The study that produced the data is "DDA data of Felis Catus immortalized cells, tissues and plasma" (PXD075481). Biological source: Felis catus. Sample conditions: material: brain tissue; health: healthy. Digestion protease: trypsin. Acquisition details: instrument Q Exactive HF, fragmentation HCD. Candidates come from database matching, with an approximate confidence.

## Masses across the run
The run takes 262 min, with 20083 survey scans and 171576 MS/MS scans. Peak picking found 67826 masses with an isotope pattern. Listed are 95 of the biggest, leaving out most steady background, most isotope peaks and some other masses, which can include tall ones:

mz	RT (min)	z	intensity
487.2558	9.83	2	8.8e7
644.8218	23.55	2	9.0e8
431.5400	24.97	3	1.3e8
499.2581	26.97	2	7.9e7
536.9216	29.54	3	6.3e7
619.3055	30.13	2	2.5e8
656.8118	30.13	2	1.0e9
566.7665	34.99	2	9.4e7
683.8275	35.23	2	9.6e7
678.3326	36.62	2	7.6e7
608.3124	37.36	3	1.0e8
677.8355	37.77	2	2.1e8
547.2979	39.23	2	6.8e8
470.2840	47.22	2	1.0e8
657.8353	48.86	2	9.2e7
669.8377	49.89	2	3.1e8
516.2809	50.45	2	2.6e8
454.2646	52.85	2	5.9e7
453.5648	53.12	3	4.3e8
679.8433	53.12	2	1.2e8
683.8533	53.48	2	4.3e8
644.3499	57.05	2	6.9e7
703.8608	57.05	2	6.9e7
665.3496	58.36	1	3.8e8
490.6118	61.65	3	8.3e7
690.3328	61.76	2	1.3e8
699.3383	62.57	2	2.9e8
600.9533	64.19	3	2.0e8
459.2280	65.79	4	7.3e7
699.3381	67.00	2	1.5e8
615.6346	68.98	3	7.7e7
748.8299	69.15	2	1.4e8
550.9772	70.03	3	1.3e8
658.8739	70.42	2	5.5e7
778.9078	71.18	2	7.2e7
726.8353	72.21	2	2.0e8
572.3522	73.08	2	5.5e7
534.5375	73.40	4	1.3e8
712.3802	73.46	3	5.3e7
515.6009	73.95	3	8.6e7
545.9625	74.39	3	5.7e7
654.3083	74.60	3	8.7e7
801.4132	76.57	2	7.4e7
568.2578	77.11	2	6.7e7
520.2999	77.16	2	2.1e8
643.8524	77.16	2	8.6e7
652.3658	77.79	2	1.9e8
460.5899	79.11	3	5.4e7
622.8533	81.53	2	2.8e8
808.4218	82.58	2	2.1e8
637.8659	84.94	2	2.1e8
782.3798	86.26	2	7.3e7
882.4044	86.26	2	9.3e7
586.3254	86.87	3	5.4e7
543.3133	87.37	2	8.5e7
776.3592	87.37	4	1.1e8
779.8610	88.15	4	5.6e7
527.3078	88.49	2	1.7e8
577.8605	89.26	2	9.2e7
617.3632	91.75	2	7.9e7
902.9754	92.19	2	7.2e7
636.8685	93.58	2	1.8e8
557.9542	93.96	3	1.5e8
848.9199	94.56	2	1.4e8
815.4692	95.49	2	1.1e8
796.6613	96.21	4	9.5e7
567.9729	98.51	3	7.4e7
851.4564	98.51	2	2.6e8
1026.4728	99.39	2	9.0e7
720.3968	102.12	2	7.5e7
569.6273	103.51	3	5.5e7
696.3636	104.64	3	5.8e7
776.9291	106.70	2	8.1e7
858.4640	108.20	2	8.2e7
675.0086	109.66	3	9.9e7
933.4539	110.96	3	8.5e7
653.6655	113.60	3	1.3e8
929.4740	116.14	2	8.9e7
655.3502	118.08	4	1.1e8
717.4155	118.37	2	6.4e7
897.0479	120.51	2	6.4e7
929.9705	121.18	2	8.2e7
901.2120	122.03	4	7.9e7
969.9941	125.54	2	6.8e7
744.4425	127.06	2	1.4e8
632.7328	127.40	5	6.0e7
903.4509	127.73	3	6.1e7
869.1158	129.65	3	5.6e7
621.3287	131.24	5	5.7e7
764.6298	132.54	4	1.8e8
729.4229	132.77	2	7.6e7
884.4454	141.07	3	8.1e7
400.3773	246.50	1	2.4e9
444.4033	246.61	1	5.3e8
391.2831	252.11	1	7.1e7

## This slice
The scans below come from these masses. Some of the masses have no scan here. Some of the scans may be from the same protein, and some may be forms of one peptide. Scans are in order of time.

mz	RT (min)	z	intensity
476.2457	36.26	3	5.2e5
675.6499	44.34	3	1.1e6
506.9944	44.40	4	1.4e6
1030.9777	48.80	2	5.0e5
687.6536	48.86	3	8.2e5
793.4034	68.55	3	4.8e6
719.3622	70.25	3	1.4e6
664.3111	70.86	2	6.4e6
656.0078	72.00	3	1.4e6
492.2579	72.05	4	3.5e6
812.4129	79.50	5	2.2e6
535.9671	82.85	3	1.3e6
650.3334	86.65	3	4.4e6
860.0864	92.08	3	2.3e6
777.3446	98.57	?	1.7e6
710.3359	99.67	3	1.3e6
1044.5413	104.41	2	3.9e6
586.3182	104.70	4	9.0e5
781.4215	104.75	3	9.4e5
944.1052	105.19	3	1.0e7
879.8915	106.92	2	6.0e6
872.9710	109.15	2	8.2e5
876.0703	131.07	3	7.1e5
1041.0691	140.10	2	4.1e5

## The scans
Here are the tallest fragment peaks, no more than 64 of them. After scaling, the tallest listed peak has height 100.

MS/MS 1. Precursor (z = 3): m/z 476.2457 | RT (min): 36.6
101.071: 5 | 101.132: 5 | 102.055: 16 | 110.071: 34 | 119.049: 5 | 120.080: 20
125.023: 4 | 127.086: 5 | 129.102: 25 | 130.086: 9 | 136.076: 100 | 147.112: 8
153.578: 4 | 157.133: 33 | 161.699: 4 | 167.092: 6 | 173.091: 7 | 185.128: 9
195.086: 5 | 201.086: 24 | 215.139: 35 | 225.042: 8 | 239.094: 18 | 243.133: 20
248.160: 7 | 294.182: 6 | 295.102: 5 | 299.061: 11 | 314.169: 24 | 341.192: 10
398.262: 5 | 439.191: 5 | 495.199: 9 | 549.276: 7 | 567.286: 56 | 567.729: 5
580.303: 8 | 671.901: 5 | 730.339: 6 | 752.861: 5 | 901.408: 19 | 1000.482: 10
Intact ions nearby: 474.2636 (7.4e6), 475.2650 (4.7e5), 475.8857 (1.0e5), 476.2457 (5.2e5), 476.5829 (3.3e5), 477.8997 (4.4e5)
Peak labels:
102.055 immonium E
110.071 immonium H
129.102 y1-18
130.086 y1-17
136.076 immonium Y
147.112 y1
157.133 internal AI-28
167.092 internal GH-28
173.091 internal EA-28
185.128 internal AI
195.086 internal GH
201.086 internal EA
215.139 a2
243.133 b2
314.169 b3
341.192 y3
549.276 y5-18
567.286 y5
730.339 y6
901.408 y8
1000.482 y9
What it could be:
#1 IEAIVGNYPEGHK, 0.99
Protein: NADH dehydrogenase [ubiquinone] flavoprotein 2, mitochondrial (NDUFV2, A0ABI7WAG3)

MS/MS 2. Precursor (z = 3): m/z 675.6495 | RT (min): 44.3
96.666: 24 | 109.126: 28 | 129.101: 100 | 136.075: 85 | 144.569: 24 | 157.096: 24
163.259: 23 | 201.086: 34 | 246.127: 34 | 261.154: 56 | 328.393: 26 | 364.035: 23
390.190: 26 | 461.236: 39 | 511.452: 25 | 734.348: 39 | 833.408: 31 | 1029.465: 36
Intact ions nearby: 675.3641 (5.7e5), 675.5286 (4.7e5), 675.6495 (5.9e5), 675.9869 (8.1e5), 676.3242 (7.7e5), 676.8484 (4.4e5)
Peak labels:
129.101 y1-18
136.075 immonium Y
201.086 internal EA
261.154 y2
390.190 y3
461.236 y4
734.348 y6
833.408 y7
1029.465 b9
What it could be:
#1 KVDKNDEAEYVC[Carbamidomethyl]IAENK, 0.90
Protein: Neural cell adhesion molecule 1 (NCAM1, A0ABI7ZJP6)

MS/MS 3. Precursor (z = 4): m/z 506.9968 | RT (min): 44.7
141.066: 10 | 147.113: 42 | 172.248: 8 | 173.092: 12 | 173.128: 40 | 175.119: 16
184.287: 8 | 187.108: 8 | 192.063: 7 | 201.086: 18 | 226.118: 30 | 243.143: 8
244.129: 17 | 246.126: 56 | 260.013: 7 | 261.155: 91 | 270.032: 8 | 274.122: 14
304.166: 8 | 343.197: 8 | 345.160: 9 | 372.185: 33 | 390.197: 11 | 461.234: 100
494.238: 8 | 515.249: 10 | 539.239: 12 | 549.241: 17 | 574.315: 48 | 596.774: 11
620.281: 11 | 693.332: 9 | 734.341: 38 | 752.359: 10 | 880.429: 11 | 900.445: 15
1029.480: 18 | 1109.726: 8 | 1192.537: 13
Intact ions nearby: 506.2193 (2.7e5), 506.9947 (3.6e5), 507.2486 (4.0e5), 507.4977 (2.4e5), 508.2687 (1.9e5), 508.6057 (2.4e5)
The same neutral mass as scan 2, at another charge and at about the same time. The peaks in common include that scan's b9, y2, y3, y4 and y6.
Peak labels:
147.113 y1
173.092 internal EA-28
201.086 internal EA
243.143 y2-18
244.129 y2-17
246.126 internal C[Carbamidomethyl]I-28
261.155 y2
274.122 internal C[Carbamidomethyl]I
343.197 b3
345.160 internal C[Carbamidomethyl]IA
372.185 y3-18
390.197 y3
461.234 y4
515.249 b9(2+)
574.315 y5
596.774 b10(2+)
734.341 y6
900.445 b8
1029.480 b9
1192.537 b10
What it could be:
#1 KVDKNDEAEYVC[Carbamidomethyl]IAENK, 0.99
Protein: Neural cell adhesion molecule 1 (NCAM1, A0ABI7ZJP6)

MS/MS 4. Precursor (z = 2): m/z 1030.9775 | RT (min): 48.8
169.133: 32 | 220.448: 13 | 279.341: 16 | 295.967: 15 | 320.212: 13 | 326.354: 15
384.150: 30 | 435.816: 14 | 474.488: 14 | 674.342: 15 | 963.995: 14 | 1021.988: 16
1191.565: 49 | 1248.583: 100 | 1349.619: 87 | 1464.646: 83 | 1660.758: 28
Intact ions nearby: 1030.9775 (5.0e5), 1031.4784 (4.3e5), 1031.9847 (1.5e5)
Peak labels:
384.150 b5-17
674.342 y5
1021.988 p-18(2+)
1191.565 y9
1248.583 y10
1349.619 y11
1464.646 y12
1660.758 y14
What it could be:
#1 QASGGPVDTGPEYQQELER, 0.90
Protein: ATP synthase peripheral stalk subunit F6, mitochondrial (ATP5PF, A0ABI7YEX0)

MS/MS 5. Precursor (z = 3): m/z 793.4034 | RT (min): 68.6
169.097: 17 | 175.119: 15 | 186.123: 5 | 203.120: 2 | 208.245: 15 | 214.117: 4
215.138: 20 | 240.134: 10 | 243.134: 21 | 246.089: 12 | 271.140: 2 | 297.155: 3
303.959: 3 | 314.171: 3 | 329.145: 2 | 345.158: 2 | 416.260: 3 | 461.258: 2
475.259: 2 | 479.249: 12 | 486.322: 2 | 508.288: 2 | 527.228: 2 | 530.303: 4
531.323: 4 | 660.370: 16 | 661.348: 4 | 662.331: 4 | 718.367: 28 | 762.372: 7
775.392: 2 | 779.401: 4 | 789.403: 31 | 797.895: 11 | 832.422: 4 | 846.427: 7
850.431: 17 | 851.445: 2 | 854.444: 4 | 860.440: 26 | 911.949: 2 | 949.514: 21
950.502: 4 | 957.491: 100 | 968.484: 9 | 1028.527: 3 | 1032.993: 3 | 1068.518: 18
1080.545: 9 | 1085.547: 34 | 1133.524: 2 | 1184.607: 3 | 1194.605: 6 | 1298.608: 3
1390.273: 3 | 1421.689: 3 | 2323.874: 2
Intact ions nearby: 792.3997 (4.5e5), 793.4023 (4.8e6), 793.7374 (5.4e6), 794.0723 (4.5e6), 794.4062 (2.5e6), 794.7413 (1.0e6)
Peak labels:
169.097 internal AP
175.119 y1
214.117 a3
240.134 internal APA
246.089 internal MN
271.140 internal NVG
297.155 internal GAPA
329.145 b4
345.158 internal VMN
416.260 y4
475.259 b10(2+)
479.249 y10(2+)
530.303 y5
661.348 y6
662.331 b7-18
718.367 y7
779.401 b8
789.403 y8
832.422 b9-18
850.431 b9
860.440 y9
949.514 b10
957.491 y10
1028.527 y11
1068.518 y12-17
1080.545 b11
1085.547 y12
1184.607 y13
1194.605 b12
What it could be:
#1 GPSSIHTVAVMNVGAPAAGMNAAVR, 0.99
Protein: ATP-dependent 6-phosphofructokinase (PFKM, A0ABI8AH60)
Probably mixed in: LEAENNLATYRQEADEATLAR (3+, m/z 793.40): b2 243.134, b3 314.171, y5 531.323, y6 660.370, y7 775.392, y8 846.427

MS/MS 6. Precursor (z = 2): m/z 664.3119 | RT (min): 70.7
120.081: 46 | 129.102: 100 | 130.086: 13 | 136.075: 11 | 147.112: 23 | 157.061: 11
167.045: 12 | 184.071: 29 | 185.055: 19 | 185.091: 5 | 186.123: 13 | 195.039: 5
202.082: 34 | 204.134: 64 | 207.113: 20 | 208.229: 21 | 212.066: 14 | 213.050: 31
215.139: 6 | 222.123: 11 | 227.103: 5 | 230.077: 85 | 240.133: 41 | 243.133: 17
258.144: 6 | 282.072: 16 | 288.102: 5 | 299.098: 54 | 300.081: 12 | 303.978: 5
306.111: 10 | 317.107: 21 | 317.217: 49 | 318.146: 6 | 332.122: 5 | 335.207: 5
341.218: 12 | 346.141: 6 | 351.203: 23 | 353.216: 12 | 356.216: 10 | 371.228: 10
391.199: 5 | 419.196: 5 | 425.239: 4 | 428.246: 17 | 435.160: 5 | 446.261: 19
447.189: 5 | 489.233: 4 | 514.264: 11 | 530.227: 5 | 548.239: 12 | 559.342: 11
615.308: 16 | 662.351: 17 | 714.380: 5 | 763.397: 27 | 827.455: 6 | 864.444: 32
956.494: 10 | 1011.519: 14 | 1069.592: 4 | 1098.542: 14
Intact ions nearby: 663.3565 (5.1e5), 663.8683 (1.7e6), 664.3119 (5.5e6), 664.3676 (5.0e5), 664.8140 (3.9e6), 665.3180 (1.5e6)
Peak labels:
120.081 immonium F
129.102 y1-18
130.086 y1-17
147.112 y1
186.123 y2-18
202.082 a2
204.134 y2
212.066 b2-18
213.050 b2-17
215.139 internal IE-28
230.077 b2
243.133 internal IE
288.102 internal TTC-18
299.098 b3-18
300.081 b3-17
306.111 internal TTC
317.107 b3
317.217 y3
318.146 internal TCI
346.141 internal CIE
356.216 internal IEL
419.196 internal TTCI
428.246 y4-18
446.261 y4
447.189 internal TCIE
559.342 y5
662.351 y6
763.397 y7
864.444 y8
1011.519 y9
1098.542 y10
What it could be:
#1 NDSFTTCIELGK, 0.99
Protein: Spectrin beta chain (SPTBN1, A0ABI7VRP5)

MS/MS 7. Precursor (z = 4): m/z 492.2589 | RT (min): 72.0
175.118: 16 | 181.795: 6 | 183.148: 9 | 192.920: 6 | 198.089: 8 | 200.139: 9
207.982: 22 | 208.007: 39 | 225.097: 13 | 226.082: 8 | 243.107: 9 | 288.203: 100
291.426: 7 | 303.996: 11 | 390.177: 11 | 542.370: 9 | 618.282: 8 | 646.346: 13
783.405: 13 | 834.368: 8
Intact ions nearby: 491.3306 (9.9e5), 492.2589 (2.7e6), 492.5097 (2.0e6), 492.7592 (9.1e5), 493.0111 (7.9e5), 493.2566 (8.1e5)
Peak labels:
175.118 y1
225.097 b2-18
226.082 b2-17
243.107 b2
288.203 y2
390.177 b3
618.282 b5
646.346 y5
783.405 y6
What it could be:
#1 QNFIDPLQNLHDKDLR, 0.90
Protein: SH3 domain containing GRB2 like 2, endophilin A1 (SH3GL2, A0ABI7Y6W3)

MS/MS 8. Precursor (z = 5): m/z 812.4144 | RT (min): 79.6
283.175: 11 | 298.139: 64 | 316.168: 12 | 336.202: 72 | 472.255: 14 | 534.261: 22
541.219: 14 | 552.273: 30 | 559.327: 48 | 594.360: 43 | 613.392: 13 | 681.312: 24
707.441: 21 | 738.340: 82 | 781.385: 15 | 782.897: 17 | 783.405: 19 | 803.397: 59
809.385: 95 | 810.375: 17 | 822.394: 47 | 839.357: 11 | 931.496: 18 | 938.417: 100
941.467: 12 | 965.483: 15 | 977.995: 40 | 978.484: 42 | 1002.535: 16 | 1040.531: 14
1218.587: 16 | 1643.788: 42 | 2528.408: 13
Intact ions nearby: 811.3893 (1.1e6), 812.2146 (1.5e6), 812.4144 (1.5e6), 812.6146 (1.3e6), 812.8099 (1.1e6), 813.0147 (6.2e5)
Peak labels:
283.175 internal GPK
298.139 internal AEP
316.168 internal AML
336.202 b3
472.255 internal MLQV
534.261 b5-18
541.219 internal PAGAED
552.273 b5
559.327 y5
681.312 b6
738.340 b7
781.385 a8
803.397 y7
809.385 b8
822.394 y16(2+)
931.496 y8
938.417 b9
977.995 y19(2+)
978.484 b19-18(2+)
1002.535 y9
1218.587 y11
1643.788 y16
What it could be:
#1 VHVSEEGAEPEAMLQVLGPKPTLPAGAEDTAKEDAANRK at M+2, 0.85
#2 something else, 0.15
Protein: Gelsolin (GSN, A0ABI7X3H6)

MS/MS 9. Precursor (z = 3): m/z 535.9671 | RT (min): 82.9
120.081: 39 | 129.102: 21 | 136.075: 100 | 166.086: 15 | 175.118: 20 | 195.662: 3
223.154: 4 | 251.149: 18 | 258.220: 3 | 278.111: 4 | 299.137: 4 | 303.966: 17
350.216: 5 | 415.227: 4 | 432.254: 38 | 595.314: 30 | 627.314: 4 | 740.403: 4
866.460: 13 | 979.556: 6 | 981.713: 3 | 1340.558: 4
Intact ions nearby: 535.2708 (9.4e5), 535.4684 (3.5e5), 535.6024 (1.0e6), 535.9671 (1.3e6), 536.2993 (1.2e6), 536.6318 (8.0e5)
Peak labels:
136.075 immonium Y
175.118 y1
223.154 internal LH-28
251.149 internal LH
278.111 b3
350.216 internal VLH
415.227 y4-17
432.254 y4
595.314 y5
627.314 b6
740.403 b7
866.460 y8
979.556 y9
What it could be:
#1 GGYVLHIGTIYGSLR, 0.90
Protein: Alanine--tRNA ligase (AARS1, A0ABI7WAV0)

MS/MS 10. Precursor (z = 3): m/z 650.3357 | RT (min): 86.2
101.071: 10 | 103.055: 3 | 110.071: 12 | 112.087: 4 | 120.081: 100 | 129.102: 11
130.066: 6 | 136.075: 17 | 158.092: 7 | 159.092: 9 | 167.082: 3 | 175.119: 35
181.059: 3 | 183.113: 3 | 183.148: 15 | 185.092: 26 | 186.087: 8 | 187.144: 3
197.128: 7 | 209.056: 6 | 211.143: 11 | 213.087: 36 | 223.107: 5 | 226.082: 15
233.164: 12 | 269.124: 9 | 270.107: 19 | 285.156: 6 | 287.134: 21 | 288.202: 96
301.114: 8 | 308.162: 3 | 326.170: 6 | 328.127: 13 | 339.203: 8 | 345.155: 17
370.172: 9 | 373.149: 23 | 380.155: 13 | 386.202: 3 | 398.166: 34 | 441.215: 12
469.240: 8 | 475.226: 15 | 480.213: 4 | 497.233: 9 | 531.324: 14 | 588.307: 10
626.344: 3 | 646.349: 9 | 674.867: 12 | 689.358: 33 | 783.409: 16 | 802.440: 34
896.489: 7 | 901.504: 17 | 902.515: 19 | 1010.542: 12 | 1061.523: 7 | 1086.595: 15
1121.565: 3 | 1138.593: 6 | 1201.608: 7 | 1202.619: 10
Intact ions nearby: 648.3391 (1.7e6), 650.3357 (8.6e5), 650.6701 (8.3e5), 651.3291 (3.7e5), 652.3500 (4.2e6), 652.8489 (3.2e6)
Compared with scan 7, the neutral mass is about 17.02 Da lighter. Recurring here: that scan's y1, y2, y5 and y6. Shifted by that mass: that scan's b2 to 226.082, b3 to 373.149.
Peak labels:
101.071 immonium Q
110.071 immonium H
112.087 immonium R-17
120.081 immonium F
158.092 y1-17
175.119 y1
183.148 internal PL-28
185.092 internal DP-28
209.056 b2-17
211.143 internal PL
213.087 internal DP
226.082 b2
288.202 y2
326.170 internal IDP
339.203 internal PLQ
345.155 a3
373.149 b3
386.202 y3-17
531.324 y4
626.344 y10(2+)
646.349 y5
674.867 y11(2+)
783.409 y6
896.489 y7
1010.542 y8
1121.565 y9-17
1138.593 y9
What it could be:
#1 [Gln->pyro-Glu]-QNFIDPLQNLHDKDLR, 0.99
Protein: SH3 domain containing GRB2 like 2, endophilin A1 (SH3GL2, A0ABI7Y6W3)

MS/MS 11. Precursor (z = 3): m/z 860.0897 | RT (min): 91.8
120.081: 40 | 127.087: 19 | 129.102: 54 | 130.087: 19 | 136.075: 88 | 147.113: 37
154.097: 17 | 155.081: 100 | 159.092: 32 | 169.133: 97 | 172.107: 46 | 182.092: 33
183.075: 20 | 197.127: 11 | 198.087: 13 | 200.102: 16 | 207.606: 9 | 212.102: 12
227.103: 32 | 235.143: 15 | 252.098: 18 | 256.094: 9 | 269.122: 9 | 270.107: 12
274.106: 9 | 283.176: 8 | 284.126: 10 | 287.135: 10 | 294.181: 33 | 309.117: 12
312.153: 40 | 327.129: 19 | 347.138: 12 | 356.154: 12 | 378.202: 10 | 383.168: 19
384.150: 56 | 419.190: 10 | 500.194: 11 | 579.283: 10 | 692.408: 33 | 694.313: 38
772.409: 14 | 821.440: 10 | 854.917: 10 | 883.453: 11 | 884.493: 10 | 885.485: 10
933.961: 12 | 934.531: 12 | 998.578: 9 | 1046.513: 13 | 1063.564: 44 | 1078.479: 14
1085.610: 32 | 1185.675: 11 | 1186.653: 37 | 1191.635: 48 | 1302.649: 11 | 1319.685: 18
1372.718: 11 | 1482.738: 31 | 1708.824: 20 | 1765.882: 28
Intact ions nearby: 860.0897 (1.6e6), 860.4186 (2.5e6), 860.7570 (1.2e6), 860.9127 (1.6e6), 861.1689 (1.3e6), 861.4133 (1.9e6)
Peak labels:
120.081 immonium F
127.087 internal GP-28
129.102 y1-18
130.087 y1-17
136.075 immonium Y
147.113 y1
155.081 internal GP
169.133 internal PV-28
172.107 a2
182.092 b2-18
183.075 b2-17
197.127 internal PV
200.102 b2
212.102 internal GGP
227.103 internal PE
269.122 b3-18
270.107 b3-17
284.126 internal GPE
287.135 b3
294.181 y2
312.153 internal PVD
327.129 b4-17
383.168 b5-18
384.150 b5-17
579.283 b7-18
692.408 y5
694.313 b8-18
821.440 y6
854.917 y13(2+)
883.453 y14(2+)
933.961 y15(2+)
934.531 y7
1063.564 y8
1078.479 b12-18
1191.635 y9
1302.649 y10-17
1319.685 y10
1482.738 y11
1708.824 y13
1765.882 y14
What it could be:
#1 QASGGPVDTGPEYQQELERELFK, 0.99
Protein: ATP synthase peripheral stalk subunit F6, mitochondrial (ATP5PF, A0ABI7YEX0)

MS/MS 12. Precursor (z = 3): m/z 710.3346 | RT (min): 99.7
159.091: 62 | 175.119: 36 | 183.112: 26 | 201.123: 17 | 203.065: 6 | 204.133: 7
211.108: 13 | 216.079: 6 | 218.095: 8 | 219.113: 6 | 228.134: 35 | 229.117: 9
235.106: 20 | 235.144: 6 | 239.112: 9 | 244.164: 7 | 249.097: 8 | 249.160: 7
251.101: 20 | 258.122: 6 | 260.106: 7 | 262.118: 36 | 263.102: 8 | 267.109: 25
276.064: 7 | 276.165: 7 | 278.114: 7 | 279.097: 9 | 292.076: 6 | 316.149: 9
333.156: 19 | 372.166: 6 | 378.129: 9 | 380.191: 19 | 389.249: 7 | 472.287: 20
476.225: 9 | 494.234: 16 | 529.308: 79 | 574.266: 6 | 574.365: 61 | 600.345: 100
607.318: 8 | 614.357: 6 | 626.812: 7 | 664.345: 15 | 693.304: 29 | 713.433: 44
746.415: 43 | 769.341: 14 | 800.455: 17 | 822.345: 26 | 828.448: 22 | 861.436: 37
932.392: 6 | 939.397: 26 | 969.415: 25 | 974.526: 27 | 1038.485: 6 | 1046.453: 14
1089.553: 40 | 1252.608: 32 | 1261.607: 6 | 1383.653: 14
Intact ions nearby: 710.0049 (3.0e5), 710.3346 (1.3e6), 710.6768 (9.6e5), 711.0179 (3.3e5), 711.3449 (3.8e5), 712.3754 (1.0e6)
Peak labels:
159.091 immonium W
175.119 y1
211.108 b2-17
228.134 b2
276.165 y2
333.156 internal AFN
372.166 internal NWA
389.249 y3
574.365 y5
626.812 y11(2+)
746.415 y7
861.436 y8
974.526 y9
1089.553 y10
1252.608 y11
1383.653 y12
What it could be:
#1 LNWAFNMYDLDGDGKITR, 0.99
Protein: Visinin-like protein 1 (VSNL1, A0ABI7XD62)

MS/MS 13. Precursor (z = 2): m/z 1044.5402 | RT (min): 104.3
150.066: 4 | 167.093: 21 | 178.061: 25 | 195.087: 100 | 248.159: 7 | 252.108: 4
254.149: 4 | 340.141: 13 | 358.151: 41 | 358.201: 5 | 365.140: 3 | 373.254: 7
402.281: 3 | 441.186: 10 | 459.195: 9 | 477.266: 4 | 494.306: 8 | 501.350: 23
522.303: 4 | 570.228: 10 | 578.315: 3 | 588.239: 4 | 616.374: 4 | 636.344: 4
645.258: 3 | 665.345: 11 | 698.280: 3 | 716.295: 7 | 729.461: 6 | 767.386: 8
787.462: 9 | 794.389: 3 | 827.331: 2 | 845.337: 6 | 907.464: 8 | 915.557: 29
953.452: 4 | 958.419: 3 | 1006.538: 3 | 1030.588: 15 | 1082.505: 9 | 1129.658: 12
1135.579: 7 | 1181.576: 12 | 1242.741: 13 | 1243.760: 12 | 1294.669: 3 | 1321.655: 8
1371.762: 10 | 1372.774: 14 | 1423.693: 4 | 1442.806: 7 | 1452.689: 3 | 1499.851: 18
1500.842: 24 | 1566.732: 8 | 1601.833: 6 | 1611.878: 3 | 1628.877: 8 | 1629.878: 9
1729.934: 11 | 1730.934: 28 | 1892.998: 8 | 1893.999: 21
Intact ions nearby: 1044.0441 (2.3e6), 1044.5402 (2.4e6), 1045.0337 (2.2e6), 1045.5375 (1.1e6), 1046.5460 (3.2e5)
Peak labels:
248.159 y2
254.149 b3-18
477.266 y4
494.306 a5
522.303 b5
578.315 y5
636.344 b6
665.345 y6
767.386 b7
794.389 y7
907.464 y8
953.452 b8
1006.538 y9
1082.505 b9
1135.579 y10
1181.576 b10
1294.669 b11
1321.655 y11
1423.693 b12
1452.689 y12
1566.732 y13
What it could be:
#1 LTGLHNMWEVLESTTQTK, 0.90
Protein: Spectrin beta chain (SPTBN1, A0ABI7VRP5)
Probably mixed in: GHYTEGAELVDSVLDVVRK (2+, m/z 1044.04): b2 195.087, b3 358.151, y3 402.281, b4 459.195, y4 501.350, b5 588.239, y5 616.374, b6 645.258, b7 716.295, y6 729.461, b8 845.337, y8 915.557, b9 958.419, y9 1030.588, y10 1129.658, y11 1242.741, y13 1442.806, y15 1628.877, y16 1729.934, y17 1892.998

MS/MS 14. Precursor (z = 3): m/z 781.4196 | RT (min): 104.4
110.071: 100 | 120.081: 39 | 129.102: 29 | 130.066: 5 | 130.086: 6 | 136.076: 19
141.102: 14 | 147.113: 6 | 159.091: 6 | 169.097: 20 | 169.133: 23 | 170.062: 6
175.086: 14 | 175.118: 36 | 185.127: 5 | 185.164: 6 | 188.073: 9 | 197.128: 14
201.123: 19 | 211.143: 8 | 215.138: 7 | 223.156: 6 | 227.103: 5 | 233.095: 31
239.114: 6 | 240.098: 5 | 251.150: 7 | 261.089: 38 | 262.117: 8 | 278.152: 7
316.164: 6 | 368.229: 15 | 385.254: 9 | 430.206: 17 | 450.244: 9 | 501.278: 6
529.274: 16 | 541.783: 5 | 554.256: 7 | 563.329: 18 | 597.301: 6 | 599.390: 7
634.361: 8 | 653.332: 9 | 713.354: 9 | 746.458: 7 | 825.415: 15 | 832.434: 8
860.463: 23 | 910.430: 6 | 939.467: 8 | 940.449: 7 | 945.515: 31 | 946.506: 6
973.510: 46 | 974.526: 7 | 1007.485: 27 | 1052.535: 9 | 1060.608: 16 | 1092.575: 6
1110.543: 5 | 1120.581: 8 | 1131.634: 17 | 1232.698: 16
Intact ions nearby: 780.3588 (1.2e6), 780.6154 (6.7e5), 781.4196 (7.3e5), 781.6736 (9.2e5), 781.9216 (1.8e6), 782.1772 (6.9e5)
Peak labels:
110.071 immonium H
120.081 immonium F
175.118 y1
368.229 y3-17
385.254 y3
597.301 b11-18(2+)
599.390 y5
713.354 b7
746.458 y6
945.515 a9
973.510 b9
1060.608 y9
1092.575 b10-18
1131.634 y10
1232.698 y11
What it could be:
#1 LGAAERDFIHTASINFLTPLR, 0.90
Protein: Endophilin-B2 (SH3GLB2, A0ABI8AJS0)

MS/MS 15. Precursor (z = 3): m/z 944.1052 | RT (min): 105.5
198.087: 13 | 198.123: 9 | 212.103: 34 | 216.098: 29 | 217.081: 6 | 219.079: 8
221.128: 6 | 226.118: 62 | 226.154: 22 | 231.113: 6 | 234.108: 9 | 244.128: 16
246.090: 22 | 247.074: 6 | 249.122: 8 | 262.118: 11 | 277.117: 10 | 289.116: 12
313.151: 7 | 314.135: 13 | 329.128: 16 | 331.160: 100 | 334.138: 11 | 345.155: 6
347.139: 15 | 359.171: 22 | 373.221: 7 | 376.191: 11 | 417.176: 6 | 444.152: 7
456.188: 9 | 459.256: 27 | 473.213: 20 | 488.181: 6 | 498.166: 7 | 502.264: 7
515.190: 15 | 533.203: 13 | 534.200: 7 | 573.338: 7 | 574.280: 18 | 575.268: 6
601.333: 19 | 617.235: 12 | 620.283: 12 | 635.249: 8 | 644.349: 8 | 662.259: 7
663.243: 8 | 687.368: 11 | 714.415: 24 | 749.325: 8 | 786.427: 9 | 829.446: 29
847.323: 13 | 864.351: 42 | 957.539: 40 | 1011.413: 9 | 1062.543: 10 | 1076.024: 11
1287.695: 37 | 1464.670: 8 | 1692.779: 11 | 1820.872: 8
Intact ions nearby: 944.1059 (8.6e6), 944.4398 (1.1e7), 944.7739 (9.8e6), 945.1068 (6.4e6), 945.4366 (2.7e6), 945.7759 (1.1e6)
Peak labels:
216.098 y2-18
217.081 y2-17
221.128 y4-18(2+)
234.108 y2
313.151 y3-18
314.135 y3-17
329.128 internal MNT-18
331.160 y3
347.139 internal MNT
359.171 internal FPN
373.221 internal PKF
459.256 y4
473.213 internal PNFN
502.264 internal PKFE
515.190 b5-18
533.203 b5
574.280 y5
601.333 internal PKFEV
620.283 internal PNFNF
644.349 y11(2+)
662.259 b6-18
663.243 b6-17
687.368 y6
714.415 internal PKFEVI
749.325 internal PNFNFE
786.427 y7
1062.543 y9
1076.024 y18(2+)
1287.695 y11
What it could be:
#1 ADMNTFPNFNFEDPKFEVIDKPQS, 0.90
Protein: ATP synthase peripheral stalk subunit F6, mitochondrial (ATP5PF, A0ABI7YEX0)

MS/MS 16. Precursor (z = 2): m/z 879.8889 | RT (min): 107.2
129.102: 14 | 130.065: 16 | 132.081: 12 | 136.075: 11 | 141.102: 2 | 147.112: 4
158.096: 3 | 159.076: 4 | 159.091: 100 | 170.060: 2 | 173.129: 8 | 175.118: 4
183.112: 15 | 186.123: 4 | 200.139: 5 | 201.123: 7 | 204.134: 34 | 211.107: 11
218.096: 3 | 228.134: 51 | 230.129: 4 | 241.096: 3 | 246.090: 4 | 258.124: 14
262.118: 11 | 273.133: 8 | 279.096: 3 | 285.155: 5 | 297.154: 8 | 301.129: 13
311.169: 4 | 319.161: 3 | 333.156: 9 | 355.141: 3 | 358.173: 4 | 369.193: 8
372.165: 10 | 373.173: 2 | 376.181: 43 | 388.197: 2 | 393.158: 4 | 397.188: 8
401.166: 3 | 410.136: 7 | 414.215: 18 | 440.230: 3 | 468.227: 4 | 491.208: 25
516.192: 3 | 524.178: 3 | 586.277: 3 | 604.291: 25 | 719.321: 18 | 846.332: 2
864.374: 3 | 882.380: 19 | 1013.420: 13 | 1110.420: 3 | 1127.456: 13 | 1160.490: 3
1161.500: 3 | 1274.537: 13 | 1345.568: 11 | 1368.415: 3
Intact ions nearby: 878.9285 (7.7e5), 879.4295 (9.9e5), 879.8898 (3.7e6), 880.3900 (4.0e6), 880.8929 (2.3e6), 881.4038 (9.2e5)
Compared with scan 12, this peptide measures about 370.22 Da lighter. Recurring here: that scan's b2. Moved by the same mass: that scan's y8 to 491.208 (y5 here), y10 to 719.321 (y7 here), y11 to 882.380 (y8 here), y12 to 1013.420 (y9 here).
Peak labels:
129.102 y1-18
136.075 immonium Y
147.112 y1
159.091 immonium W
186.123 y2-18
200.139 a2
204.134 y2
211.107 b2-17
218.096 internal NM-28
228.134 b2
230.129 internal WA-28
246.090 internal NM
258.124 internal WA
262.118 internal FN
273.133 internal NW-28
279.096 internal YD
301.129 internal NW
319.161 y3
333.156 internal AFN
358.173 y4-18
372.165 internal NWA
376.181 y4
393.158 internal FNM
397.188 b3-17
401.166 internal DLDG
410.136 internal MYD
414.215 b3
468.227 b4-17
491.208 y5
524.178 internal NMYD
586.277 y6-18
604.291 y6
719.321 y7
864.374 y8-18
882.380 y8
1013.420 y9
1127.456 y10
1274.537 y11
1345.568 y12
What it could be:
#1 LNWAFNMYDLDGDGK, 0.99
Protein: Visinin-like protein 1 (VSNL1, A0ABI7XD62)

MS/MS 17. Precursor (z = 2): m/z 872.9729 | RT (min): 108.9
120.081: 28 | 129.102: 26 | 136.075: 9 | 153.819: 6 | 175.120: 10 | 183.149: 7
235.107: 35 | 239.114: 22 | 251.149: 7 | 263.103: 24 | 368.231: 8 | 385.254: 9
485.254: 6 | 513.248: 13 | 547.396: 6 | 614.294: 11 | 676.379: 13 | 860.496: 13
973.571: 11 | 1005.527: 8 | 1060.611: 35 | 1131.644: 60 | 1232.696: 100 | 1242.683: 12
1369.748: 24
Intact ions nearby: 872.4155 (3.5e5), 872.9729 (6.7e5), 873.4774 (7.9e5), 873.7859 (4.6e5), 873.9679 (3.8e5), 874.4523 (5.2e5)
Relative to scan 14, this peptide measures about 597.31 Da lighter. Shared peaks include that scan's y1, y3, y9, y10 and y11.
Peak labels:
120.081 immonium F
175.120 y1
235.107 a2
239.114 internal HT
251.149 internal IH
263.103 b2
368.231 y3-17
385.254 y3
513.248 b4
614.294 b5
676.379 y12-18(2+)
860.496 y7
973.571 y8
1060.611 y9
1131.644 y10
1232.696 y11
1369.748 y12
What it could be:
#1 DFIHTASINFLTPLR, 0.99
Protein: Endophilin-B2 (SH3GLB2, A0ABI8AJS0)

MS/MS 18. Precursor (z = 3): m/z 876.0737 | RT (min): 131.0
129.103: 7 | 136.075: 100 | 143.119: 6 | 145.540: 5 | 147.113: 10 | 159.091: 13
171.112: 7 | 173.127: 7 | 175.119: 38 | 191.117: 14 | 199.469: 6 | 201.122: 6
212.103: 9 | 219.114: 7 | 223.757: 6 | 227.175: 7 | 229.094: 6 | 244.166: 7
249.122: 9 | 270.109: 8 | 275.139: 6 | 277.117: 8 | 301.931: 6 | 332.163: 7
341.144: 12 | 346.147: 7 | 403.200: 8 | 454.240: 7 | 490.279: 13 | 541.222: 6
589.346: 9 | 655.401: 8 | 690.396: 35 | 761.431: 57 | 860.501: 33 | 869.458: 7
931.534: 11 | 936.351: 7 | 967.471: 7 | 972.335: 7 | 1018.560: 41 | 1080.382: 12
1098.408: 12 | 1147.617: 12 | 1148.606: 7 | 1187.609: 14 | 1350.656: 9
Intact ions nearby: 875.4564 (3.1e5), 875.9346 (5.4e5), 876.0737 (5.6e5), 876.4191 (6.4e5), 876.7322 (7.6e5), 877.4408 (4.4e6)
Peak labels:
136.075 immonium Y
143.119 internal AV-28
171.112 internal AV
173.127 internal TV-28
175.119 y1
191.117 internal AF-28
201.122 internal TV
219.114 internal AF
249.122 internal FE-28
277.117 internal FE
332.163 internal TVM
403.200 internal ATVM
490.279 y4
589.346 y5
690.396 y6
761.431 y7
860.501 y8
931.534 y9
936.351 b8-18
1018.560 y10
1098.408 b10
1147.617 y11
What it could be:
#1 YNYHSDSSGSYAFESAVATVMALR, 0.90
Protein: Alanine--tRNA ligase (AARS1, A0ABI7WAV0)

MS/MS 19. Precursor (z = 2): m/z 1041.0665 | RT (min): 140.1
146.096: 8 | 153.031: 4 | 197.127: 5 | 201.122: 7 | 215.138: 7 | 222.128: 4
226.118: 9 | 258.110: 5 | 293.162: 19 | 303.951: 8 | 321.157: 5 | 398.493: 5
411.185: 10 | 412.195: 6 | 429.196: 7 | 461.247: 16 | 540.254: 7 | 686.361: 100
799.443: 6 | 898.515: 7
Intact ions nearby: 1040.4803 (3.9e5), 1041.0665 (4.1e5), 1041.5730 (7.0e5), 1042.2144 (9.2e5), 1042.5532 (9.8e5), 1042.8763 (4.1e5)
Peak labels:
201.122 internal TV
215.138 a2
226.118 internal PQ
258.110 internal GEA
411.185 b4-18
412.195 internal PQW
429.196 b4
461.247 y3
540.254 internal PQWQ
686.361 y5
799.443 y6
898.515 y7
What it could be:
#1 EIADLGEALATVVIPQWQK, 0.90
Protein: Alanine--tRNA ligase (AARS1, A0ABI7WAV0)

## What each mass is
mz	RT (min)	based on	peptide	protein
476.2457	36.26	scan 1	IEAIVGNYPEGHK	NDUFV2
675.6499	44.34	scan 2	KVDKNDEAEYVC[Carbamidomethyl]IAENK	NCAM1
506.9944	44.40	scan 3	KVDKNDEAEYVC[Carbamidomethyl]IAENK	NCAM1
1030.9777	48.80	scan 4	QASGGPVDTGPEYQQELER	ATP5PF
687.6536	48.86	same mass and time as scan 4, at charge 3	QASGGPVDTGPEYQQELER	ATP5PF
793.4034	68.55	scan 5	GPSSIHTVAVMNVGAPAAGMNAAVR	PFKM
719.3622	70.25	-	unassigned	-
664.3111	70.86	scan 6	NDSFTTCIELGK	SPTBN1
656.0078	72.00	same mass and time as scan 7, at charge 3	QNFIDPLQNLHDKDLR	SH3GL2
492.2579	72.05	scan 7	QNFIDPLQNLHDKDLR	SH3GL2
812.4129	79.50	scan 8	VHVSEEGAEPEAMLQVLGPKPTLPAGAEDTAKEDAANRK at M+2	GSN
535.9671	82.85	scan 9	GGYVLHIGTIYGSLR	AARS1
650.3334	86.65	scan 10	[Gln->pyro-Glu]-QNFIDPLQNLHDKDLR	SH3GL2
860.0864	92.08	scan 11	QASGGPVDTGPEYQQELERELFK	ATP5PF
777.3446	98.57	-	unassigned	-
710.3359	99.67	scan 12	LNWAFNMYDLDGDGKITR	VSNL1
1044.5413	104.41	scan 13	LTGLHNMWEVLESTTQTK	SPTBN1
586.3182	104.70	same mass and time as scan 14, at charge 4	LGAAERDFIHTASINFLTPLR	SH3GLB2
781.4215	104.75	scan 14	LGAAERDFIHTASINFLTPLR	SH3GLB2
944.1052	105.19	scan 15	ADMNTFPNFNFEDPKFEVIDKPQS	ATP5PF
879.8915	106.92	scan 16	LNWAFNMYDLDGDGK	VSNL1
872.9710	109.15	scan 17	DFIHTASINFLTPLR	SH3GLB2
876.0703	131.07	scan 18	YNYHSDSSGSYAFESAVATVMALR	AARS1
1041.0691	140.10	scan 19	EIADLGEALATVVIPQWQK	AARS1

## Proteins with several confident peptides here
- Scans 4, 11 and 15: 3 peptides of ATP synthase peripheral stalk subunit F6, mitochondrial (ATP5PF, A0ABI7YEX0). These scans cover residues 68-90 and 98-121 of its 121 residues.
- Scans 6 and 13: 2 peptides of Spectrin beta chain (SPTBN1, A0ABI7VRP5). These scans cover residues 1342-1359 and 1951-1962 of its 2351 residues.
- Scans 9, 18 and 19: 3 peptides of Alanine--tRNA ligase (AARS1, A0ABI7WAV0). These scans cover residues 487-510, 570-584 and 803-821 of its 977 residues.
- Scans 12 and 16: 2 peptides of Visinin-like protein 1 (VSNL1, A0ABI7XD62). These scans cover residues 138-155 of its 228 residues.
- Scans 14 and 17: 2 peptides of Endophilin-B2 (SH3GLB2, A0ABI8AJS0). These scans cover residues 125-145 of its 454 residues.